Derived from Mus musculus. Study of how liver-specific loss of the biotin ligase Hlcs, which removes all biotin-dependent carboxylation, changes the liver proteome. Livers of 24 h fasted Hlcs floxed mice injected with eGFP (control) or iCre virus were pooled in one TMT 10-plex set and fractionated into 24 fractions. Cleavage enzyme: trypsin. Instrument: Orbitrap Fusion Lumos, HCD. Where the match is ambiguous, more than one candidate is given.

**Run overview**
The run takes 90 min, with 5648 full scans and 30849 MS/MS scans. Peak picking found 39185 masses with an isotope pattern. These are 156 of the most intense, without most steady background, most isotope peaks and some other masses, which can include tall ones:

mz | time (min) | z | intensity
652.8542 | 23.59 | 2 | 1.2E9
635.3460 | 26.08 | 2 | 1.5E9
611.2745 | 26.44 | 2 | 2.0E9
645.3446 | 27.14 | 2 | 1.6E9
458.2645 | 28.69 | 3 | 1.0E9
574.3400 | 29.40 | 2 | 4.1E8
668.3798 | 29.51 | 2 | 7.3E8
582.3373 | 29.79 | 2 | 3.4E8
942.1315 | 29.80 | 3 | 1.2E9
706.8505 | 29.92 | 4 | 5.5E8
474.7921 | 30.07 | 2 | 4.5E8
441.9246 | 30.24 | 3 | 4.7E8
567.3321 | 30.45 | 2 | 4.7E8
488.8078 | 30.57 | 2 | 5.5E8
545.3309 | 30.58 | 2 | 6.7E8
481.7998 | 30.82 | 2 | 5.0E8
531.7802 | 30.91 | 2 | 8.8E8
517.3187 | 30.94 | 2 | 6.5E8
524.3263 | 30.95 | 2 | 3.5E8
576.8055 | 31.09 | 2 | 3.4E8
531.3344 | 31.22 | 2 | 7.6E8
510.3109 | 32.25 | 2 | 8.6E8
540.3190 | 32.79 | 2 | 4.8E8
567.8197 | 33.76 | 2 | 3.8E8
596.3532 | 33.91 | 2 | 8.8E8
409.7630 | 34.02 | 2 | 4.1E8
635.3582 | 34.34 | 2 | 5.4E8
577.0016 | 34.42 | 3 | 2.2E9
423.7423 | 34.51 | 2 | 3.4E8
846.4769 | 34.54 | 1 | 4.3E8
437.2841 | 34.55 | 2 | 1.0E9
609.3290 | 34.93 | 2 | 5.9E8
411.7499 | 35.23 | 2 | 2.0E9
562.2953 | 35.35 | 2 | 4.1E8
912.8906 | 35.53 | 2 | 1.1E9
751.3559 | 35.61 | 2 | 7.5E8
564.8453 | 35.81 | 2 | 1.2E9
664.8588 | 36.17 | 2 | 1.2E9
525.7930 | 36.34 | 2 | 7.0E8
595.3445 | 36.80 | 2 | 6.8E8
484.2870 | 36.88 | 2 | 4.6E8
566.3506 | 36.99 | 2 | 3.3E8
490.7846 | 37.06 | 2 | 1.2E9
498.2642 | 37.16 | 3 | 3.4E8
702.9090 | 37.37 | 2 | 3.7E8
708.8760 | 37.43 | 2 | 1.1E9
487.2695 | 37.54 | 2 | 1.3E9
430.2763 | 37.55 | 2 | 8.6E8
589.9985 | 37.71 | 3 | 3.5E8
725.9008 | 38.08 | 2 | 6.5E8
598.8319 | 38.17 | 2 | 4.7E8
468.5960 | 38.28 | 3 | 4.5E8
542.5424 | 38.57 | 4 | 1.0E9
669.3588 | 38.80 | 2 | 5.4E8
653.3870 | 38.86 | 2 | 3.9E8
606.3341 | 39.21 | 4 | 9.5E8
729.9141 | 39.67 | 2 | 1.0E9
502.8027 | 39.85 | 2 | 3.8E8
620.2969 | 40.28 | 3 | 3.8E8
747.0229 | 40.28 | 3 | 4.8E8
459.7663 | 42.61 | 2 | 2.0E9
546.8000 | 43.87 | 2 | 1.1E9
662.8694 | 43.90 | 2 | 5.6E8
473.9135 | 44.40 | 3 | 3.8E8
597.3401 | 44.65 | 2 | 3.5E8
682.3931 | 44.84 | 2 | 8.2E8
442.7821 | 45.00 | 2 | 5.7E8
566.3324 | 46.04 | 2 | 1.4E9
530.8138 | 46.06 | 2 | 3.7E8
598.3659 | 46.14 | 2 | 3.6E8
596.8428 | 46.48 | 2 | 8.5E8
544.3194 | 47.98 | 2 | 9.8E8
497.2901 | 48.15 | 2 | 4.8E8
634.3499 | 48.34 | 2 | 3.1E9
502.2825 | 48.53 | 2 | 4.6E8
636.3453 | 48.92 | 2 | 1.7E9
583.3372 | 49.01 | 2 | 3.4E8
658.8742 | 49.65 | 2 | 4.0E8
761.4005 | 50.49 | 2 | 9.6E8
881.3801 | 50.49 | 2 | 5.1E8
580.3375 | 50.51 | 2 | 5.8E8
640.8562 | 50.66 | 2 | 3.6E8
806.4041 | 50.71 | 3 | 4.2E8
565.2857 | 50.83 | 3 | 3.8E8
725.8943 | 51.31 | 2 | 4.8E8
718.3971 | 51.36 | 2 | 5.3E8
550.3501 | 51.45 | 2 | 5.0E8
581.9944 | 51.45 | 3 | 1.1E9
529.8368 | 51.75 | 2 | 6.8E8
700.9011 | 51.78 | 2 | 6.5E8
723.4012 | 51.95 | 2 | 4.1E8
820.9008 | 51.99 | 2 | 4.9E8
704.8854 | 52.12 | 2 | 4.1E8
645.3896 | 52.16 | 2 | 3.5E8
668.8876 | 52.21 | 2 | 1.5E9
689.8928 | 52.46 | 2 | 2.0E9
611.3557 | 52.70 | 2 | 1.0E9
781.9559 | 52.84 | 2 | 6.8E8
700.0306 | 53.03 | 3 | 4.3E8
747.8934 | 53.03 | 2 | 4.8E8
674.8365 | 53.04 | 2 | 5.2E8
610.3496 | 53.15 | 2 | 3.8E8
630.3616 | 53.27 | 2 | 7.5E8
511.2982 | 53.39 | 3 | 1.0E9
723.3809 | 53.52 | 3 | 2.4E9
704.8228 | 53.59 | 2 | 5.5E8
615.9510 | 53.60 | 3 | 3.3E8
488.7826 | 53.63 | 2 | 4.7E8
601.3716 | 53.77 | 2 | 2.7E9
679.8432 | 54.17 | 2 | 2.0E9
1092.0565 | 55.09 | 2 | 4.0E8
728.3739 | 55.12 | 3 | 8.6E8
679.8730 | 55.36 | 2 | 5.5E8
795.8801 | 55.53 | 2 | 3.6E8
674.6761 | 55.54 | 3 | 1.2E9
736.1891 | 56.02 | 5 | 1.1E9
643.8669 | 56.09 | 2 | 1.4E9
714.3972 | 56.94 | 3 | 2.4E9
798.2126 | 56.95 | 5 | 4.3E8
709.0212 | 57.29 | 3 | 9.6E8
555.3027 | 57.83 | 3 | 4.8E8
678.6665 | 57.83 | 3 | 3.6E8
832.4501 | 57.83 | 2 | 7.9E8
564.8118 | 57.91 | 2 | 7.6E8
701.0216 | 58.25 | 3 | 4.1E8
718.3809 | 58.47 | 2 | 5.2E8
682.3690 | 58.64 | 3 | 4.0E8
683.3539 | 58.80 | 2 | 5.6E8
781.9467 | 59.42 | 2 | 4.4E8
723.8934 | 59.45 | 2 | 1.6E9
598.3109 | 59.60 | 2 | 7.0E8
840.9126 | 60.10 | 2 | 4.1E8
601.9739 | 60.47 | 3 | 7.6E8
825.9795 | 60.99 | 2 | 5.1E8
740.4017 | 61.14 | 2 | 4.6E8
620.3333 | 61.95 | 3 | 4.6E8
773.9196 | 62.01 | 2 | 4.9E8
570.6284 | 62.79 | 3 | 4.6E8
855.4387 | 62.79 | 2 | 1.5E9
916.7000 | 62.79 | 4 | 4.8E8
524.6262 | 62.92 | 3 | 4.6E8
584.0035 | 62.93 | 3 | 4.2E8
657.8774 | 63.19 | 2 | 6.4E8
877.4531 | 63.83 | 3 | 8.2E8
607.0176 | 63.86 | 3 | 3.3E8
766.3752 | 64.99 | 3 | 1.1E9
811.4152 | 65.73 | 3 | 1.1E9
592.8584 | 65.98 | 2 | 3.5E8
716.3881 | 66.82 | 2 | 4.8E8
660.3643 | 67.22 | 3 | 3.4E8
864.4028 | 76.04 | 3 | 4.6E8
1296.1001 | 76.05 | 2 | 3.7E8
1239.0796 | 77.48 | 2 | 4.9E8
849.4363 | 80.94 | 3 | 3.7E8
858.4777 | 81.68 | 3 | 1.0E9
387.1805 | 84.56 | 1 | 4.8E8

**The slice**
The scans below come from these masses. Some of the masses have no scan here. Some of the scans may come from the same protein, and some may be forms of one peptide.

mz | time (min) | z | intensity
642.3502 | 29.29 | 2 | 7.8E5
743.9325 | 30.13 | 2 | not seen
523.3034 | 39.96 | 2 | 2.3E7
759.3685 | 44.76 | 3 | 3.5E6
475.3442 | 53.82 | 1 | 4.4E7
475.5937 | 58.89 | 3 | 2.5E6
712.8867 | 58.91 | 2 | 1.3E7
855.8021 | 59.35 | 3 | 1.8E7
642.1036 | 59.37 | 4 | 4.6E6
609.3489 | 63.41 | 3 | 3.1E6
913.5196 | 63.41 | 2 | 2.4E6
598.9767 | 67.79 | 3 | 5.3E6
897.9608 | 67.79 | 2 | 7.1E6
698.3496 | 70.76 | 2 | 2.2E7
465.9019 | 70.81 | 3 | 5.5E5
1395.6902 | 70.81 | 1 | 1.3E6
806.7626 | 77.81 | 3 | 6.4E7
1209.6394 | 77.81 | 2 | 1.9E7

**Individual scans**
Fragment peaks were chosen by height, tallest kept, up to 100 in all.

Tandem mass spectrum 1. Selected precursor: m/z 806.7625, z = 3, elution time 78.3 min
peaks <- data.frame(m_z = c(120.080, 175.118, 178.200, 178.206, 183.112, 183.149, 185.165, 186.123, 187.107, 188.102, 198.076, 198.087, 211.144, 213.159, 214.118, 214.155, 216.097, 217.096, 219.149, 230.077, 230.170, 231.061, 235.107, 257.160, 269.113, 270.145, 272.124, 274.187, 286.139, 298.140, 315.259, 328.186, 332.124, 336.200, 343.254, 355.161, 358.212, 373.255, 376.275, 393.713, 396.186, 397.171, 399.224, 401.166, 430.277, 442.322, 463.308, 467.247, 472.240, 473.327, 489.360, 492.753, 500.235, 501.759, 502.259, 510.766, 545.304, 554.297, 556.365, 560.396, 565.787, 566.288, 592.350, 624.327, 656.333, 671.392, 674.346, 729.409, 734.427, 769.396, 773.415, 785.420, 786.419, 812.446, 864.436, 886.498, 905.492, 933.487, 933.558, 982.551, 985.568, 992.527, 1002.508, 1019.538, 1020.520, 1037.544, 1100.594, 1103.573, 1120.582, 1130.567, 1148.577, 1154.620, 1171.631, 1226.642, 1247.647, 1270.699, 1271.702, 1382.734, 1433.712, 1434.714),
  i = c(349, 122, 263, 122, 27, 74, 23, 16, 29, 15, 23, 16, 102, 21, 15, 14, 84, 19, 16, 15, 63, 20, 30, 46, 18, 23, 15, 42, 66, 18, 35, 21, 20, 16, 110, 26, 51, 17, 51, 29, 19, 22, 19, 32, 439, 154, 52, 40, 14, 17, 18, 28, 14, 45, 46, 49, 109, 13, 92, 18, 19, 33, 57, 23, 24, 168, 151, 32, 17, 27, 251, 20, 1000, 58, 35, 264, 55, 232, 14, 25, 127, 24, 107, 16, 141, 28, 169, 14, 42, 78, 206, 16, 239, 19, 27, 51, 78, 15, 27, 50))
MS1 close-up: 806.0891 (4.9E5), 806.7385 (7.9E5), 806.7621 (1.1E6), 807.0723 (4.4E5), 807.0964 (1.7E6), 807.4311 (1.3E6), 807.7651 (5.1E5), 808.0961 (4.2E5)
Annotation: 175.118 [y1] | 274.187 [y2] | 373.255 [y3] | 430.277 [y4] | 545.304 [y5] | 674.346 [y6] | 773.415 [y7] | 886.498 [y8] | 985.568 [y9] | 1100.594 [y10] | 1171.631 [y11] | 1270.699 [y12] | 343.254 [b1] | 442.322 [b2] | 556.365 [b3] | 671.392 [b4] | 786.419 [b5] | 933.487 [b6] | 1020.520 [b7] | 1148.577 [b8] | 1247.647 [b9] | 1433.712 [b11] | 257.160 [y2-NH3] | 656.333 [y6-H2O] | 769.396 [b5-NH3] | 1002.508 [b7-H2O] | 1130.567 [b8-H2O] | 315.259 [a1] | 905.492 [a6] | 992.527 [a7] | 1120.582 [a8] | 185.165 [internal VL-CO] | 186.123 [internal VN-CO] | 188.102 [internal SQ-CO] | 198.087 [internal SQ-H2O] | 213.159 [internal VL] | 214.118 [internal VN] | 216.097 [internal SQ] | 217.096 [internal FS-H2O] | 230.077 [internal ND] | 231.061 [internal DD] | 235.107 [internal FS] | 272.124 [internal DGV] | 286.139 [internal VAD] | 328.186 [internal DVL] | 399.224 [internal ADVL] | 401.166 [internal VEDG] | 120.080 [imm F] | 230.170 [tag ion] | 1271.702 [y12 13C]
Matches:
1. (+229.16)-IVNDDFSQVADVLVEDGVVR, probability 99%
Source protein: Dihydropyrimidinase (Dpys, Q9EQF5)

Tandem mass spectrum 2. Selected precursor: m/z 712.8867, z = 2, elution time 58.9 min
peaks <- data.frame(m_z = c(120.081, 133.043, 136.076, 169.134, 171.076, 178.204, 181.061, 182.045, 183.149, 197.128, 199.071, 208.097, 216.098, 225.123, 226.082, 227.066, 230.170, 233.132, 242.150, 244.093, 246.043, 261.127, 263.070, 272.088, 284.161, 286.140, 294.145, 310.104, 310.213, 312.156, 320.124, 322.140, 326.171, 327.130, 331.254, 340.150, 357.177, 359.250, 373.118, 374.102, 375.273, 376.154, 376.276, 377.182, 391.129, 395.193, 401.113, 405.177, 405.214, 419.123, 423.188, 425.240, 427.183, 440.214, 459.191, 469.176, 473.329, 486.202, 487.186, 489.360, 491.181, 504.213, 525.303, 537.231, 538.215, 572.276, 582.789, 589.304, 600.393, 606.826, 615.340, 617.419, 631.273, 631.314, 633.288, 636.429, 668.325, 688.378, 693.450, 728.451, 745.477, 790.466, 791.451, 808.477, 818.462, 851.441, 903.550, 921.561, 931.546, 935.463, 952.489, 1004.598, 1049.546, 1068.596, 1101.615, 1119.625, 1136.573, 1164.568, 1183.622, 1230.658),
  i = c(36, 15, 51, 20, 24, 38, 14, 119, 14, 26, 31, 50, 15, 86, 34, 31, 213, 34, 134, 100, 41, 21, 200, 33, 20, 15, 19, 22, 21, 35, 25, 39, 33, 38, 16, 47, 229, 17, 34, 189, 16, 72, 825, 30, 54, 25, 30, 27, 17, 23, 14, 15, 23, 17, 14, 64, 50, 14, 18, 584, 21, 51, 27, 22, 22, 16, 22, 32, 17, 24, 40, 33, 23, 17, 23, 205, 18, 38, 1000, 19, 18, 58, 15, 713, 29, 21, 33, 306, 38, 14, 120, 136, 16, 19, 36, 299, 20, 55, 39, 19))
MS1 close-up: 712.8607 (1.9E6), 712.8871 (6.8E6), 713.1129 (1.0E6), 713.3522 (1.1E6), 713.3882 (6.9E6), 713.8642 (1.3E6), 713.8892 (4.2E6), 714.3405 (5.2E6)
Annotation: 376.276 [y1] | 489.360 [y2] | 636.429 [y3] | 693.450 [y4] | 808.477 [y5] | 921.561 [y6] | 1068.596 [y7] | 1183.622 [y8] | 242.150 [b2] | 357.177 [b3] | 504.213 [b4] | 359.250 [y1-NH3] | 790.466 [y5-H2O] | 791.451 [y5-NH3] | 903.550 [y6-H2O] | 1004.598 [y7-CH4SO] | 1119.625 [y8-CH4SO] | 225.123 [b2-NH3] | 340.150 [b3-NH3] | 440.214 [b4-CH4SO] | 486.202 [b4-H2O] | 487.186 [b4-NH3] | 668.325 [b6-CH4SO] | 216.098 [internal QD-CO] | 233.132 [internal M(+15.99)L-CO] | 244.093 [internal QD] | 261.127 [internal M(+15.99)L] | 263.070 [internal DM(+15.99)] | 286.140 [internal LDG] | 320.124 [internal DGF] | 376.154 [internal DM(+15.99)L] | 391.129 [internal QDM(+15.99)] | 491.181 [internal DM(+15.99)LD] | 120.081 [imm F] | 230.170 [tag ion]
Matches:
1. LQDM(+15.99)LDGFIK(+229.16), probability 99%
Source protein: Eukaryotic translation initiation factor 5 (Eif5, P59325)

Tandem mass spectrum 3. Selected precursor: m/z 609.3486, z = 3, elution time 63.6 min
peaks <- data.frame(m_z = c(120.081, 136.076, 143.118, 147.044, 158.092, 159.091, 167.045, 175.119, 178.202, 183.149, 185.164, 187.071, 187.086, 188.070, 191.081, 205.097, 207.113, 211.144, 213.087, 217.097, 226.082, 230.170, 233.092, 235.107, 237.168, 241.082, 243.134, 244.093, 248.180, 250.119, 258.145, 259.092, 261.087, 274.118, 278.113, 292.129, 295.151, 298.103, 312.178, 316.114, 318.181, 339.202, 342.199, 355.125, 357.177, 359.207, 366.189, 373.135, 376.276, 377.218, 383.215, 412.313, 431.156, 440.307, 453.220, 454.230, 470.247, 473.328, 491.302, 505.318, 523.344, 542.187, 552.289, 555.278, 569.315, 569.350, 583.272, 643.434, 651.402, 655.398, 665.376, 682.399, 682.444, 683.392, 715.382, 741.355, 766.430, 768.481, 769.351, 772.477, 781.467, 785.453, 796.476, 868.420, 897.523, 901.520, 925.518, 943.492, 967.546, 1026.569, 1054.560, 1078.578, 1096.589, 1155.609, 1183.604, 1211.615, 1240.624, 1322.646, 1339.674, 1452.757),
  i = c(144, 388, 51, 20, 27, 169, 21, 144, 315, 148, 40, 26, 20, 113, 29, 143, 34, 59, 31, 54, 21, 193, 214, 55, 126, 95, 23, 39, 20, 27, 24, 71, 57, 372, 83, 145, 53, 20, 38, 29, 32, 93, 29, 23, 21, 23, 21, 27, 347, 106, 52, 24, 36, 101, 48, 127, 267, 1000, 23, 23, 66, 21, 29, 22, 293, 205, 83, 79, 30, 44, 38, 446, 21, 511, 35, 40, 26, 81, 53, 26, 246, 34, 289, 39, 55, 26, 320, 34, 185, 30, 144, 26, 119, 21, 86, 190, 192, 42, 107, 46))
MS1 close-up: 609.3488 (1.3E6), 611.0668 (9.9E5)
Annotation: 376.276 [y1] | 473.328 [y2] | 237.168 [y2++] | 643.434 [y4] | 772.477 [y5] | 901.520 [y6] | 440.307 [b2] | 569.350 [b3] | 683.392 [b4] | 796.476 [b5] | 925.518 [b6] | 1054.560 [b7] | 1183.604 [b8] | 1240.624 [b9] | 665.376 [b4-H2O] | 412.313 [a2] | 655.398 [a4] | 768.481 [a5] | 897.523 [a6] | 1026.569 [a7] | 1155.609 [a8] | 298.103 [internal EEG-H2O] | 316.114 [internal EEG] | 357.177 [internal LEN] | 230.170 [tag ion]
Matches:
1. (+229.16)-PLENLEEEGLPK(+229.16), probability 99%
Source protein: 26S proteasome non-ATPase regulatory subunit 6 (Psmd6, Q99JI4)

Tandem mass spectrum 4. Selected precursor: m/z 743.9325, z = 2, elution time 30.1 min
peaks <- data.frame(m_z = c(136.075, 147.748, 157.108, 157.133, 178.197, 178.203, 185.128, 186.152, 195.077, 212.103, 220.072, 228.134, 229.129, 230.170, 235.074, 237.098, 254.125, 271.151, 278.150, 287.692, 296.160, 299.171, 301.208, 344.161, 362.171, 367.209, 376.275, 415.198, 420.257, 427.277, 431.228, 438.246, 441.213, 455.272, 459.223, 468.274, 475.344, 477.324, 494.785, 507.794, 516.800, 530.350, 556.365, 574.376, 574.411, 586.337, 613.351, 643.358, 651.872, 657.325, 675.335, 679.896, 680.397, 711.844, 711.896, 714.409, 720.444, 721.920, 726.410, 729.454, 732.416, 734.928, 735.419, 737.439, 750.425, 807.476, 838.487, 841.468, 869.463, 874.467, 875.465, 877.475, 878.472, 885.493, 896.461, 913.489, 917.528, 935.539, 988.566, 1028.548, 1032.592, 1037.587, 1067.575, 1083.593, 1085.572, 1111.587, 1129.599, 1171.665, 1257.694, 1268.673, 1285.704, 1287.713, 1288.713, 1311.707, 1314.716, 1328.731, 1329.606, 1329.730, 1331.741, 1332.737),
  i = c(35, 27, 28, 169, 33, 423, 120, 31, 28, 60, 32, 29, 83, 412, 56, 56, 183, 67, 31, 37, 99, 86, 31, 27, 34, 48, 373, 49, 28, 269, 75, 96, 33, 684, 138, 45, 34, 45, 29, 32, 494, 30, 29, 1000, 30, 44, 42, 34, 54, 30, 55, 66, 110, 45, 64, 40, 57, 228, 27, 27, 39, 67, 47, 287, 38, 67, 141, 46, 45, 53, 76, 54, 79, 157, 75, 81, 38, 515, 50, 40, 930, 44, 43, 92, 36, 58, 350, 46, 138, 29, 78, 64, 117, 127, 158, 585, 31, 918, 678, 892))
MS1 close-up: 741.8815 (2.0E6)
Annotation: 376.275 [y1] | 477.324 [y2] | 574.376 [y3] | 737.439 [y4] | 838.487 [y5] | 935.539 [y6] | 468.274 [y6++] | 1032.592 [y7] | 516.800 [y7++] | 651.872 [y9++] | 185.128 [b2] | 299.171 [b3] | 455.272 [b4] | 750.425 [b7] | 913.489 [b8] | 1111.587 [b10] | 556.365 [y3-H2O] | 917.528 [y6-H2O] | 507.794 [y7-H2O++] | 1171.665 [y8-NH3] | 586.337 [y8-NH3++] | 1285.704 [y9-NH3] | 643.358 [y9-NH3++] | 438.246 [b4-NH3] | 732.416 [b7-H2O] | 896.461 [b8-NH3] | 157.133 [a2] | 427.277 [a4] | 885.493 [a8] | 1083.593 [a10] | 734.928 [parent-H2O++] | 735.419 [parent-NH3++] | 228.134 [internal LN] | 271.151 [internal NR] | 278.150 [internal PPT-H2O] | 296.160 [internal PPT] | 344.161 [internal PTY-H2O] | 362.171 [internal PTY] | 459.223 [internal PPTY] | 657.325 [internal PPTYPT] | 136.075 [imm Y] | 230.170 [tag ion]
Matches:
1. ALNRPPTYPTK(+229.16), probability 99%
Source protein: Eukaryotic translation initiation factor 5 (Eif5, P59325)

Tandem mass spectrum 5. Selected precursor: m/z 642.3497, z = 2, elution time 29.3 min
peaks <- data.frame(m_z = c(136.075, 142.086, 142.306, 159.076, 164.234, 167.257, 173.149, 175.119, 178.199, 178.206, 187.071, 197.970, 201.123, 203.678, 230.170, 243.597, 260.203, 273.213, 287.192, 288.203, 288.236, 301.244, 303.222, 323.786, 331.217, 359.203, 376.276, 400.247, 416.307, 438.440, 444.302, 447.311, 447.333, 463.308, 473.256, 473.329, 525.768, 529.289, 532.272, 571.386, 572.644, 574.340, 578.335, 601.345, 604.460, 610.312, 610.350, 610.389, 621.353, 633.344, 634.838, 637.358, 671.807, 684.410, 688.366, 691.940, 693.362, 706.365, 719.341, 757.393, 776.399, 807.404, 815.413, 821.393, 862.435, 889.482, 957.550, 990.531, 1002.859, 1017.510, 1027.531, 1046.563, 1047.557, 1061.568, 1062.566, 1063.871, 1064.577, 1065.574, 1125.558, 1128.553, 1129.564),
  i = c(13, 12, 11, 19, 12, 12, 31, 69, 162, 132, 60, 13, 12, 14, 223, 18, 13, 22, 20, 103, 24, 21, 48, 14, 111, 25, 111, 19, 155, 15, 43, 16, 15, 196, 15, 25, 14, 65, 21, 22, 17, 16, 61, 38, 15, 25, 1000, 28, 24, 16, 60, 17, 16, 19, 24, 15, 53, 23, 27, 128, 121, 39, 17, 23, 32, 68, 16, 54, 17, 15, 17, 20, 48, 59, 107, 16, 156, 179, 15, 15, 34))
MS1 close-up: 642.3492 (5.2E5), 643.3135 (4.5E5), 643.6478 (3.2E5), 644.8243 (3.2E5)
Annotation: 376.276 [y1] | 463.308 [y2] | 578.335 [y3] | 693.362 [y4] | 331.217 [b1] | 444.302 [b2] | 706.365 [b4] | 821.393 [b5] | 776.399 [y5-CH4SO] | 889.482 [y6-CH4SO] | 757.393 [b5-CH4SO] | 303.222 [a1] | 416.307 [a2] | 610.350 [parent-CH4SO++] | 633.344 [parent-H2O++] | 230.170 [tag ion]
Matches:
1. (+229.16)-TIM(+15.99)DDSK(+229.16), probability 99%
Source protein: Neuropilin-1 (Nrp1, P97333)

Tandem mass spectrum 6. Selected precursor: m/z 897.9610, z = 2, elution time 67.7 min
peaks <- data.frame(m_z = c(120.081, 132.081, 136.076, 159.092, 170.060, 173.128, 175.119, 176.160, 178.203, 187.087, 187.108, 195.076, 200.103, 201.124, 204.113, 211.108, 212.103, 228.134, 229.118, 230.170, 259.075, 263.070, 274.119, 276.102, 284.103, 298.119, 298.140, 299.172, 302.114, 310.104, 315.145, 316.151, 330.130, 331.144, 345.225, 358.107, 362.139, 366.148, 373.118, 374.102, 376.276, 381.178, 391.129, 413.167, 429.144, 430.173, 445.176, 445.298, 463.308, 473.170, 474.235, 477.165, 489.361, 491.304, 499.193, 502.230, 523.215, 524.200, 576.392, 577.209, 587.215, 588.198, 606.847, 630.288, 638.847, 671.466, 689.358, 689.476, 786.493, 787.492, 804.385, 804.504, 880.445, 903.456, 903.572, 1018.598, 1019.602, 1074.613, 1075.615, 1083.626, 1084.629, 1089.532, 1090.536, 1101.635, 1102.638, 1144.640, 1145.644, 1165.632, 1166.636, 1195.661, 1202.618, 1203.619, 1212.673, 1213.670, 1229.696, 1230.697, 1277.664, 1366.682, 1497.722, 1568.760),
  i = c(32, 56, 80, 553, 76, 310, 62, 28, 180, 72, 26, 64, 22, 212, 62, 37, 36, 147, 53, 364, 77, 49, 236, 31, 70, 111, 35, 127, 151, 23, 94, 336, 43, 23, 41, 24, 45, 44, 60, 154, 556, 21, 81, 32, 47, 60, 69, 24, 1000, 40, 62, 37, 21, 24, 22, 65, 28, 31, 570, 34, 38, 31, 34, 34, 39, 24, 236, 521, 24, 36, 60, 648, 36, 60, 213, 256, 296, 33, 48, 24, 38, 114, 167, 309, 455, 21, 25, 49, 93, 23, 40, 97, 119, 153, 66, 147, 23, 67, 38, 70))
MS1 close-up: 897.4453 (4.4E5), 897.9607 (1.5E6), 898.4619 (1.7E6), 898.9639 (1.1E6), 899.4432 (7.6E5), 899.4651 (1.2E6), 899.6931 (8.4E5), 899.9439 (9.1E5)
Annotation: 376.276 [y1] | 463.308 [y2] | 576.392 [y3] | 689.476 [y4] | 804.504 [y5] | 903.572 [y6] | 1018.598 [y7] | 1165.632 [y8] | 201.124 [b2] | 316.151 [b3] | 502.230 [b4] | 630.288 [b5] | 445.298 [y2-H2O] | 671.466 [y4-H2O] | 786.493 [y5-H2O] | 1101.635 [y8-CH4SO] | 1229.696 [y9-CH4SO] | 298.140 [b3-H2O] | 173.128 [a2] | 474.235 [a4] | 229.118 [internal LD] | 263.070 [internal M(+15.99)D] | 274.119 [internal DW-CO] | 276.102 [internal QM(+15.99)] | 302.114 [internal DW] | 315.145 [internal WQ] | 330.130 [internal DVD] | 362.139 [internal M(+15.99)DV] | 391.129 [internal QM(+15.99)D] | 430.173 [internal DWQ] | 477.165 [internal M(+15.99)DVD] | 577.209 [internal DWQM(+15.99)] | 159.092 [imm W] | 230.170 [tag ion] | 1019.602 [y7 13C]
Matches:
1. SLDWQM(+15.99)DVDLLSK(+229.16), probability 99%
Source protein: 26S proteasome non-ATPase regulatory subunit 6 (Psmd6, Q99JI4)

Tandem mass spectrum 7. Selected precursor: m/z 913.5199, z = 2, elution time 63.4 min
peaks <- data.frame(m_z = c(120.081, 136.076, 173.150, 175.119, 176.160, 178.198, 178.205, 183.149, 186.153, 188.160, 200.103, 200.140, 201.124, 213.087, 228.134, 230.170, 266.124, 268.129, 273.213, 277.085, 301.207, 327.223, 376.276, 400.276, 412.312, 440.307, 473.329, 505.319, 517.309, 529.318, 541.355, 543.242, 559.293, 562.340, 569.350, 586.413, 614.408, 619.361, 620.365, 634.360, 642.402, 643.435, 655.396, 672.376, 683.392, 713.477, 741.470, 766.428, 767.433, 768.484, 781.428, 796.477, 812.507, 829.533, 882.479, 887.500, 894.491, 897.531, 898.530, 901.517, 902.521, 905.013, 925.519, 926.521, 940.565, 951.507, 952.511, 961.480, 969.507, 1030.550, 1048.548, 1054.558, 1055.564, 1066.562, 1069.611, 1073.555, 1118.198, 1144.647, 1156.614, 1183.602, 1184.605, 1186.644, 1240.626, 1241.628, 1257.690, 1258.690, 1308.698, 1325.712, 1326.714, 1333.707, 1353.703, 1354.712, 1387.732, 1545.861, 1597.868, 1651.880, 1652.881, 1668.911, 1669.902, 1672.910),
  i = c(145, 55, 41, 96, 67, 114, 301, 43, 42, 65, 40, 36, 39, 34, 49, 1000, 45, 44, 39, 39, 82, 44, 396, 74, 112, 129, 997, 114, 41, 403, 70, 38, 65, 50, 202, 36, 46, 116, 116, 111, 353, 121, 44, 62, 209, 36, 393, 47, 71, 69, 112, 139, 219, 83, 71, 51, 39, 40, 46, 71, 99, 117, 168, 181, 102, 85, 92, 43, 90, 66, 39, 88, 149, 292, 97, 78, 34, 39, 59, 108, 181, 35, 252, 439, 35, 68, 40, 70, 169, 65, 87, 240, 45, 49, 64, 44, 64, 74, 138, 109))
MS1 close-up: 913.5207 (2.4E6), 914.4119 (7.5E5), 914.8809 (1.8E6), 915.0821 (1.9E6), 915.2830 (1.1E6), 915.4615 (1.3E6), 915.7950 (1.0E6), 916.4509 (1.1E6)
Same neutral mass as scan 3, in a different charge state and at about the same time. Shared peaks include scan 3's b6, b7, b8, b9, y1, y2, y4 and y6.
Annotation: 376.276 [y1] | 473.329 [y2] | 586.413 [y3] | 643.435 [y4] | 901.517 [y6] | 1257.690 [y9] | 327.223 [b1] | 440.307 [b2] | 569.350 [b3] | 683.392 [b4] | 796.477 [b5] | 925.519 [b6] | 1054.558 [b7] | 1183.602 [b8] | 1240.626 [b9] | 1353.703 [b10] | 412.312 [a2] | 541.355 [a3] | 655.396 [a4] | 768.484 [a5] | 1325.712 [a10] | 905.013 [parent-NH3++] | 230.170 [tag ion] | 926.521 [b6 13C]
Matches:
1. (+229.16)-PLENLEEEGLPK(+229.16), probability 99%
Source protein: 26S proteasome non-ATPase regulatory subunit 6 (Psmd6, Q99JI4)

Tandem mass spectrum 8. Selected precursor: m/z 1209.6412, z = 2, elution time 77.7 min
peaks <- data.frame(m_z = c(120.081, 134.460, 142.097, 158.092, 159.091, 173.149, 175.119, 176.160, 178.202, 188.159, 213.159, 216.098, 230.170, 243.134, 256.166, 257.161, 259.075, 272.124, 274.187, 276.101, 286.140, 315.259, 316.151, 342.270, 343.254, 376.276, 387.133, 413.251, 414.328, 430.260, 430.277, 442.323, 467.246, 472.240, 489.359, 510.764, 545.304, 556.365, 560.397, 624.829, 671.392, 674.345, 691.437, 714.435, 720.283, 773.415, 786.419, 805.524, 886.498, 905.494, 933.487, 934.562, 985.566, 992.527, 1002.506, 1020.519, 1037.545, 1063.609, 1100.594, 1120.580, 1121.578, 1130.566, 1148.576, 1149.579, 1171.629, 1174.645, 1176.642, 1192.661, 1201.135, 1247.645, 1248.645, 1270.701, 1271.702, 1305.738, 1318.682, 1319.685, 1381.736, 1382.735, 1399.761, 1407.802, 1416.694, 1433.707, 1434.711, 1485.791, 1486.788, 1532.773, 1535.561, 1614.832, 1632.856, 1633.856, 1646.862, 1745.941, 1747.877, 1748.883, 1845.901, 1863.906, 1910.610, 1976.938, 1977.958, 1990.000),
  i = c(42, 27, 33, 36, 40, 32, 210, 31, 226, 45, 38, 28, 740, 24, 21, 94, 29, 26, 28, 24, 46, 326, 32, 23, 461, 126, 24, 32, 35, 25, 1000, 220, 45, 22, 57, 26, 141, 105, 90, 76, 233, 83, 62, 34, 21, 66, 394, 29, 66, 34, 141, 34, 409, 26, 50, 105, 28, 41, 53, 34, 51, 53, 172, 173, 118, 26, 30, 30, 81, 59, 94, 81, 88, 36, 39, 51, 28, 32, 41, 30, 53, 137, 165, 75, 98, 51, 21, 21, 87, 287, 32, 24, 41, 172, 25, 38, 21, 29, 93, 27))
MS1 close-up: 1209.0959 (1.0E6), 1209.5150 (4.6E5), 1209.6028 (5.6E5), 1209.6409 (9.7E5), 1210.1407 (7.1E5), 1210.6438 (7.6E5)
The same neutral mass as scan 1, in a different charge state. Shared peaks include scan 1's y5, y6, y7, y8, y9, y10, y11 and y12.
Annotation: 175.119 [y1] | 274.187 [y2] | 430.277 [y4] | 545.304 [y5] | 674.345 [y6] | 773.415 [y7] | 886.498 [y8] | 985.566 [y9] | 1100.594 [y10] | 1171.629 [y11] | 1270.701 [y12] | 1485.791 [y14] | 1632.856 [y15] | 1747.877 [y16] | 1976.938 [y18] | 343.254 [b1] | 442.323 [b2] | 556.365 [b3] | 671.392 [b4] | 786.419 [b5] | 933.487 [b6] | 1020.519 [b7] | 1148.576 [b8] | 1247.645 [b9] | 1318.682 [b10] | 1433.707 [b11] | 1532.773 [b12] | 158.092 [y1-NH3] | 257.161 [y2-NH3] | 413.251 [y4-NH3] | 1381.736 [y13-NH3] | 1845.901 [y17-NH3] | 1002.506 [b7-H2O] | 1130.566 [b8-H2O] | 1416.694 [b11-NH3] | 315.259 [a1] | 414.328 [a2] | 905.494 [a6] | 992.527 [a7] | 1120.580 [a8] | 1201.135 [parent-NH3++] | 213.159 [internal VL] | 216.098 [internal SQ] | 256.166 [internal GVV] | 272.124 [internal DGV] | 286.140 [internal VAD] | 120.081 [imm F] | 230.170 [tag ion] | 1149.579 [b8 13C] | 1271.702 [y12 13C] | 1319.685 [b10 13C] | 1382.735 [y13-NH3 13C] | 1434.711 [b11 13C] | 1486.788 [y14 13C]
Matches:
1. (+229.16)-IVNDDFSQVADVLVEDGVVR, probability 99%
Source protein: Dihydropyrimidinase (Dpys, Q9EQF5)

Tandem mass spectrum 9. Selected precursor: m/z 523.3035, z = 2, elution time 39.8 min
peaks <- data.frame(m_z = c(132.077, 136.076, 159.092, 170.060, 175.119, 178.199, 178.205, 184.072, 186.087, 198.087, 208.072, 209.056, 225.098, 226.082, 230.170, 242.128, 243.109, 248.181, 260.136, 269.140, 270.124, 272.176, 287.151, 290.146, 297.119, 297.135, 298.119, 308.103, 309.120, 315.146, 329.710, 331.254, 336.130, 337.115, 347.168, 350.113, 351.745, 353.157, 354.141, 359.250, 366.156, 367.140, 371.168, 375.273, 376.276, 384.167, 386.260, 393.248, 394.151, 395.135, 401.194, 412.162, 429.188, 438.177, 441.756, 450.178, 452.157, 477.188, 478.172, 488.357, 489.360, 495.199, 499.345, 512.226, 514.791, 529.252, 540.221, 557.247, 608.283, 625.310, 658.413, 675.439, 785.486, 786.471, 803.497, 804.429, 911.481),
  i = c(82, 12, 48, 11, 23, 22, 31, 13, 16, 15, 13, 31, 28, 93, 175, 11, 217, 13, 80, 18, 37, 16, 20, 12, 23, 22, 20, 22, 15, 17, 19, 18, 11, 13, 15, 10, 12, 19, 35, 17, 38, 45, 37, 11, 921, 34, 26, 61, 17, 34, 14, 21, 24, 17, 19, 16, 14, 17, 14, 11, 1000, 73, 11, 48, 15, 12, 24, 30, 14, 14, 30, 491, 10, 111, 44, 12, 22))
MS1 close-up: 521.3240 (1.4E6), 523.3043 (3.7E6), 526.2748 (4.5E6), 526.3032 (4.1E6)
Annotation: 376.276 [y1] | 489.360 [y2] | 675.439 [y3] | 803.497 [y4] | 243.109 [b3] | 371.168 [b4] | 557.247 [b5] | 359.250 [y1-NH3] | 658.413 [y3-NH3] | 785.486 [y4-H2O] | 786.471 [y4-NH3] | 225.098 [b3-H2O] | 226.082 [b3-NH3] | 353.157 [b4-H2O] | 354.141 [b4-NH3] | 540.221 [b5-NH3] | 529.252 [a5] | 514.791 [parent-NH3++] | 186.087 [internal AN] | 287.151 [internal QW-CO] | 315.146 [internal QW] | 429.188 [internal NQW] | 159.092 [imm W] | 230.170 [tag ion]
Matches:
1. GANQWIK(+229.16), probability 90%
Source protein: Pyruvate dehydrogenase E1 component subunit alpha, somatic form, mitochondrial (Pdha1, P35486)

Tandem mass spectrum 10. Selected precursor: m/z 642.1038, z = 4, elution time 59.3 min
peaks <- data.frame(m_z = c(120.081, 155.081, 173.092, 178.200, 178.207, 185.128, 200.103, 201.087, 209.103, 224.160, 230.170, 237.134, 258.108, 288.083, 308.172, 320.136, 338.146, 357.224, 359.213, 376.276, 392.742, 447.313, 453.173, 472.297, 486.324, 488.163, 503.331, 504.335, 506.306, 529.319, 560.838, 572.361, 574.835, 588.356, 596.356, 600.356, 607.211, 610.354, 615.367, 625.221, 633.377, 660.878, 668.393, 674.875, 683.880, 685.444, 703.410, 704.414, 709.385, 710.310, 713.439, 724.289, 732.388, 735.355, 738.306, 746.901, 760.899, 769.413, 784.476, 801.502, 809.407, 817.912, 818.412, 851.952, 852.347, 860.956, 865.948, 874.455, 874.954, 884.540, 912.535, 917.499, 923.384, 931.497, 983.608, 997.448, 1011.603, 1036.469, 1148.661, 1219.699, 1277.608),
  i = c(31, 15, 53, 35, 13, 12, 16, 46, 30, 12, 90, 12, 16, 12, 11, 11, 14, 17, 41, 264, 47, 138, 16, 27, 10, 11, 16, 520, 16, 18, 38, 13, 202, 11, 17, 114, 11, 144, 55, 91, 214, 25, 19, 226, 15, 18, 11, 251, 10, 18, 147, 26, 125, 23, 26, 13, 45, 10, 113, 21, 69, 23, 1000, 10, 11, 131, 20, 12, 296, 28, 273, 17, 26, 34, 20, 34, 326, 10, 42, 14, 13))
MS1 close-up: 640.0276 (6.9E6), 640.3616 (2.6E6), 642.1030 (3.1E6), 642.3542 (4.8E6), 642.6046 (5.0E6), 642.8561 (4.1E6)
Annotation: 376.276 [y1] | 447.313 [y2] | 224.160 [y2++] | 504.335 [y3] | 633.377 [y4] | 704.414 [y5] | 359.213 [b1] | 472.297 [b2] | 529.319 [b3] | 600.356 [b4] | 713.439 [b5] | 784.476 [b6] | 912.535 [b7] | 1011.603 [b8] | 1148.661 [b9] | 574.835 [b9++] | 1219.699 [b10] | 610.354 [b10++] | 674.875 [b11++] | 732.388 [b12++] | 760.899 [b13++] | 818.412 [b14++] | 874.954 [b15++] | 931.497 [b16++] | 486.324 [y3-H2O] | 615.367 [y4-H2O] | 809.407 [b14-H2O++] | 865.948 [b15-H2O++] | 572.361 [a4] | 685.444 [a5] | 884.540 [a7] | 983.608 [a8] | 173.092 [internal AE-CO] | 185.128 [internal AI] | 200.103 [internal AQ] | 201.087 [internal AE] | 209.103 [internal HA] | 237.134 [internal VH] | 258.108 [internal AEG] | 288.083 [internal N(+0.98)GD] | 308.172 [internal VHA] | 320.136 [internal HAE-H2O] | 338.146 [internal HAE] | 453.173 [internal HAEN(+0.98)] | 230.170 [tag ion]
Matches:
1. (+229.16)-EIGAIAQVHAEN(+0.98)GDLIAEGAK(+229.16), probability 98%
Source protein: Dihydropyrimidinase (Dpys, Q9EQF5)

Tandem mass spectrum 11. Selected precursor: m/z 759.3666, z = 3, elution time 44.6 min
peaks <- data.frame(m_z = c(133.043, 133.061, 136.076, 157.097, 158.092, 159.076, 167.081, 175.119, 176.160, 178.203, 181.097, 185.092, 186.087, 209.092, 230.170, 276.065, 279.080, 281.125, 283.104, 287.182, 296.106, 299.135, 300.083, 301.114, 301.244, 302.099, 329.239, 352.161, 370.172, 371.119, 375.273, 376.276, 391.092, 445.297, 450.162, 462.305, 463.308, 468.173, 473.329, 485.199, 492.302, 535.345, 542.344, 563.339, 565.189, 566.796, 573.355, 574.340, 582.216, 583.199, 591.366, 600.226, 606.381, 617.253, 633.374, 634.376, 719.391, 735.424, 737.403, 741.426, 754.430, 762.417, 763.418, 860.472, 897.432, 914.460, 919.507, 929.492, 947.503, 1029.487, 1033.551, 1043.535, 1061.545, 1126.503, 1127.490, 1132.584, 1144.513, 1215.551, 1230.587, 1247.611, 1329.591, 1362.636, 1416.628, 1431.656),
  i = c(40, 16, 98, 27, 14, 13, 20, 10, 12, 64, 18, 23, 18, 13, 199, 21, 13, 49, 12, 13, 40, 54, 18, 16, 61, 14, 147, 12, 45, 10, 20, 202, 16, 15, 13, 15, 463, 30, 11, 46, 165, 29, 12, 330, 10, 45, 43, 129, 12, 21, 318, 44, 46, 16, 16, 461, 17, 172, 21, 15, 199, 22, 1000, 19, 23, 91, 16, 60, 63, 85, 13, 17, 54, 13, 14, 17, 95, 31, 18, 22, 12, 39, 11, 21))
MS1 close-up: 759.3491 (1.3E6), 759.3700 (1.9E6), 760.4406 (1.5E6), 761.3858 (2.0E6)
Annotation: 376.276 [y1] | 463.308 [y2] | 591.366 [y3] | 754.430 [y4] | 914.460 [y5] | 1029.487 [y6] | 1144.513 [y7] | 1215.551 [y8] | 1329.591 [y9] | 1416.628 [y10] | 329.239 [b1] | 492.302 [b2] | 563.339 [b3] | 634.376 [b4] | 763.418 [b5] | 860.472 [b6] | 947.503 [b7] | 1061.545 [b8] | 1132.584 [b9] | 1247.611 [b10] | 1362.636 [b11] | 445.297 [y2-H2O] | 573.355 [y3-H2O] | 574.340 [y3-NH3] | 287.182 [y3-H2O++] | 737.403 [y4-NH3] | 897.432 [y5-NH3] | 1126.503 [y7-H2O] | 1127.490 [y7-NH3] | 929.492 [b7-H2O] | 1043.535 [b8-H2O] | 1230.587 [b10-NH3] | 301.244 [a1] | 535.345 [a3] | 606.381 [a4] | 735.424 [a5] | 919.507 [a7] | 1033.551 [a8] | 157.097 [internal PS-CO] | 158.092 [internal NA-CO] | 167.081 [internal PS-H2O] | 185.092 [internal PS] | 186.087 [internal NA] | 276.065 [internal DC(+57.02)] | 281.125 [internal PSN-H2O] | 299.135 [internal PSN] | 301.114 [internal NAD] | 302.099 [internal ADD] | 370.172 [internal PSNA] | 391.092 [internal DDC(+57.02)] | 485.199 [internal PSNAD] | 600.226 [internal PSNADD] | 133.043 [imm C(cam)] | 136.076 [imm Y] | 230.170 [tag ion]
Matches:
1. (+229.16)-VYAAEPSNADDC(+57.02)YQSK(+229.16), probability 99%
Source protein: Serine racemase (Srr, Q9QZX7)

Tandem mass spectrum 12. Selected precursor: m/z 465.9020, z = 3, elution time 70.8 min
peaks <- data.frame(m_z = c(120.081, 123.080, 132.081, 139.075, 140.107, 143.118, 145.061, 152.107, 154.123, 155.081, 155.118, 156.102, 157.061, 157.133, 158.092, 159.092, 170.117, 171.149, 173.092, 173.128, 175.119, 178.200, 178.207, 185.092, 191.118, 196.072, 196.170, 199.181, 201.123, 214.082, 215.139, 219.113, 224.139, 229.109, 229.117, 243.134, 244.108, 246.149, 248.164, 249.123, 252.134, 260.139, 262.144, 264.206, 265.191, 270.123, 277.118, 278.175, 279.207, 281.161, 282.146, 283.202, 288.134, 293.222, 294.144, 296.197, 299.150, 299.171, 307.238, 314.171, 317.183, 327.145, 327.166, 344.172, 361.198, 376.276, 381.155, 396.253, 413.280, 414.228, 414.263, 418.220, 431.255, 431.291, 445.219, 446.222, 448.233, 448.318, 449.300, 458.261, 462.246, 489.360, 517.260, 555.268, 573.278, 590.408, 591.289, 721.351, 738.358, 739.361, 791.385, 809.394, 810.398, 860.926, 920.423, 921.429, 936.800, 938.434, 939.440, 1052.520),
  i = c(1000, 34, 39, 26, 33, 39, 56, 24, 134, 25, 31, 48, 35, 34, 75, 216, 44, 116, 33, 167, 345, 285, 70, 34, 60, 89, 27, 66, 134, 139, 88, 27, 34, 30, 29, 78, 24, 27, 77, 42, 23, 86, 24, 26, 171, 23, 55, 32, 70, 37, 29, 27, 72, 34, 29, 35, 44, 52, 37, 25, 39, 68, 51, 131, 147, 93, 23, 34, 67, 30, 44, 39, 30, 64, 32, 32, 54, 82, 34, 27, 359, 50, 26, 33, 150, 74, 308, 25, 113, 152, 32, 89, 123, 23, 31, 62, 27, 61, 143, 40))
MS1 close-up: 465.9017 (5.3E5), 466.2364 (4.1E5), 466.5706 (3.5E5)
Annotation: 175.119 [y1] | 361.198 [y2] | 462.246 [y3] | 591.289 [y4] | 738.358 [y5] | 809.394 [y6] | 938.434 [y7] | 145.061 [b2] | 458.261 [b5] | 158.092 [y1-NH3] | 344.172 [y2-NH3] | 445.219 [y3-NH3] | 573.278 [y4-H2O] | 791.385 [y6-H2O] | 920.423 [y7-H2O] | 517.260 [y8-H2O++] | 214.082 [b3-H2O] | 327.166 [b4-H2O] | 173.128 [internal SL-CO] | 191.118 [internal AF-CO] | 201.123 [internal SL] | 215.139 [internal IE-CO] | 219.113 [internal AF] | 243.134 [internal IE] | 249.123 [internal FE-CO] | 260.139 [internal TW-CO] | 270.123 [internal TW-H2O] | 277.118 [internal FE] | 288.134 [internal TW] | 314.171 [internal IEA] | 120.081 [imm F] | 159.092 [imm W]
Matches:
1. GSSLIEAFETWR, probability 99%
Source protein: Dihydropyrimidinase (Dpys, Q9EQF5)

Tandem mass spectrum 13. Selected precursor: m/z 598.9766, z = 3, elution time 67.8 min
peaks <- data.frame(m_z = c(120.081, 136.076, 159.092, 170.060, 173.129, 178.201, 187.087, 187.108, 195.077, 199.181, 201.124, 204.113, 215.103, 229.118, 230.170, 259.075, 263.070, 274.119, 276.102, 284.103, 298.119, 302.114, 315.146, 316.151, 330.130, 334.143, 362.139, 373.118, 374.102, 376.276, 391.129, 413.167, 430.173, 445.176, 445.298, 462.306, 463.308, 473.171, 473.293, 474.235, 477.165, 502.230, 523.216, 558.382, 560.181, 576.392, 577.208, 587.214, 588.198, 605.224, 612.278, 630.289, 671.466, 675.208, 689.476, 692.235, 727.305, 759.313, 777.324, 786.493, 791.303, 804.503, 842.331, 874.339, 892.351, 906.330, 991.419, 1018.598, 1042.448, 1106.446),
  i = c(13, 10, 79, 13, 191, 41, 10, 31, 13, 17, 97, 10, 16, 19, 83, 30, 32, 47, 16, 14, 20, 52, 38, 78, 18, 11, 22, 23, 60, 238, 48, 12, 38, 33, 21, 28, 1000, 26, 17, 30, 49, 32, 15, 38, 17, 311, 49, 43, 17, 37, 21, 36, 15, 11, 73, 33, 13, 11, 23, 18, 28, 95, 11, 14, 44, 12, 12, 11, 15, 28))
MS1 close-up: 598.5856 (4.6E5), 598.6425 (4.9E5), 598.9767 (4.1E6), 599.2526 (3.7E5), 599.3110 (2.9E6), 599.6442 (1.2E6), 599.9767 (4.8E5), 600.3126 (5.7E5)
Same neutral mass as scan 6, at another charge and at about the same time. Recurring here: scan 6's b4, b5, y1, y2, y3, y4, y5 and y7.
Annotation: 376.276 [y1] | 463.308 [y2] | 576.392 [y3] | 689.476 [y4] | 804.503 [y5] | 1018.598 [y7] | 201.124 [b2] | 316.151 [b3] | 502.230 [b4] | 630.289 [b5] | 777.324 [b6] | 892.351 [b7] | 991.419 [b8] | 1106.446 [b9] | 445.298 [y2-H2O] | 558.382 [y3-H2O] | 671.466 [y4-H2O] | 786.493 [y5-H2O] | 612.278 [b5-H2O] | 759.313 [b6-H2O] | 874.339 [b7-H2O] | 1042.448 [b9-CH4SO] | 173.129 [a2] | 474.235 [a4] | 187.108 [internal DV-CO] | 215.103 [internal DV] | 229.118 [internal LD] | 263.070 [internal M(+15.99)D] | 274.119 [internal DW-CO] | 276.102 [internal QM(+15.99)] | 302.114 [internal DW] | 315.146 [internal WQ] | 330.130 [internal DVD] | 362.139 [internal M(+15.99)DV] | 391.129 [internal QM(+15.99)D] | 430.173 [internal DWQ] | 477.165 [internal M(+15.99)DVD] | 577.208 [internal DWQM(+15.99)] | 159.092 [imm W] | 230.170 [tag ion]
Matches:
1. SLDWQM(+15.99)DVDLLSK(+229.16), probability 99%
Source protein: 26S proteasome non-ATPase regulatory subunit 6 (Psmd6, Q99JI4)

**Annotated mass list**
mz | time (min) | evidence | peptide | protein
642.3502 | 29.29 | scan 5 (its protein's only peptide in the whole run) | (+229.16)-TIM(+15.99)DDSK(+229.16) | Nrp1 (rests on one peptide)
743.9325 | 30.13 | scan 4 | ALNRPPTYPTK(+229.16) | Eif5
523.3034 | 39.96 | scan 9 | GANQWIK(+229.16) | Pdha1
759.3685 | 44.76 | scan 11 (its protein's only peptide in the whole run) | (+229.16)-VYAAEPSNADDC(+57.02)YQSK(+229.16) | Srr (rests on one peptide)
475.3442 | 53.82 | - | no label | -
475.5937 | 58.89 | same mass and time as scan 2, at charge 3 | LQDM(+15.99)LDGFIK(+229.16) | Eif5
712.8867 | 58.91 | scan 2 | LQDM(+15.99)LDGFIK(+229.16) | Eif5
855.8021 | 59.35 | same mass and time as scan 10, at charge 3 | (+229.16)-EIGAIAQVHAEN(+0.98)GDLIAEGAK(+229.16) | Dpys
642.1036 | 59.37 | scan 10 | (+229.16)-EIGAIAQVHAEN(+0.98)GDLIAEGAK(+229.16) | Dpys
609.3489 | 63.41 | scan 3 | (+229.16)-PLENLEEEGLPK(+229.16) | Psmd6
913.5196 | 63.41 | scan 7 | (+229.16)-PLENLEEEGLPK(+229.16) | Psmd6
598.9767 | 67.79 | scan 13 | SLDWQM(+15.99)DVDLLSK(+229.16) | Psmd6
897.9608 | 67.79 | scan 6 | SLDWQM(+15.99)DVDLLSK(+229.16) | Psmd6
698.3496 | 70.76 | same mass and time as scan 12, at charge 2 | GSSLIEAFETWR | Dpys
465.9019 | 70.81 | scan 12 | GSSLIEAFETWR | Dpys
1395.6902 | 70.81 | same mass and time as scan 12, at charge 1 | GSSLIEAFETWR | Dpys
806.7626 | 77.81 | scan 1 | (+229.16)-IVNDDFSQVADVLVEDGVVR | Dpys
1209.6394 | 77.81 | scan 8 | (+229.16)-IVNDDFSQVADVLVEDGVVR | Dpys

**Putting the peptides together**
- Scans 1, 8, 10 and 12: 3 peptides of Dihydropyrimidinase (Dpys, Q9EQF5). These scans cover residues 14-33, 107-118 and 184-204 of its 519 residues.
- Scans 2 and 4: 2 peptides of Eukaryotic translation initiation factor 5 (Eif5, P59325). These scans cover residues 45-55 and 85-94 of its 429 residues.
- Scans 3, 6, 7 and 13: 2 peptides of 26S proteasome non-ATPase regulatory subunit 6 (Psmd6, Q99JI4). These scans cover residues 2-13 and 60-72 of its 389 residues.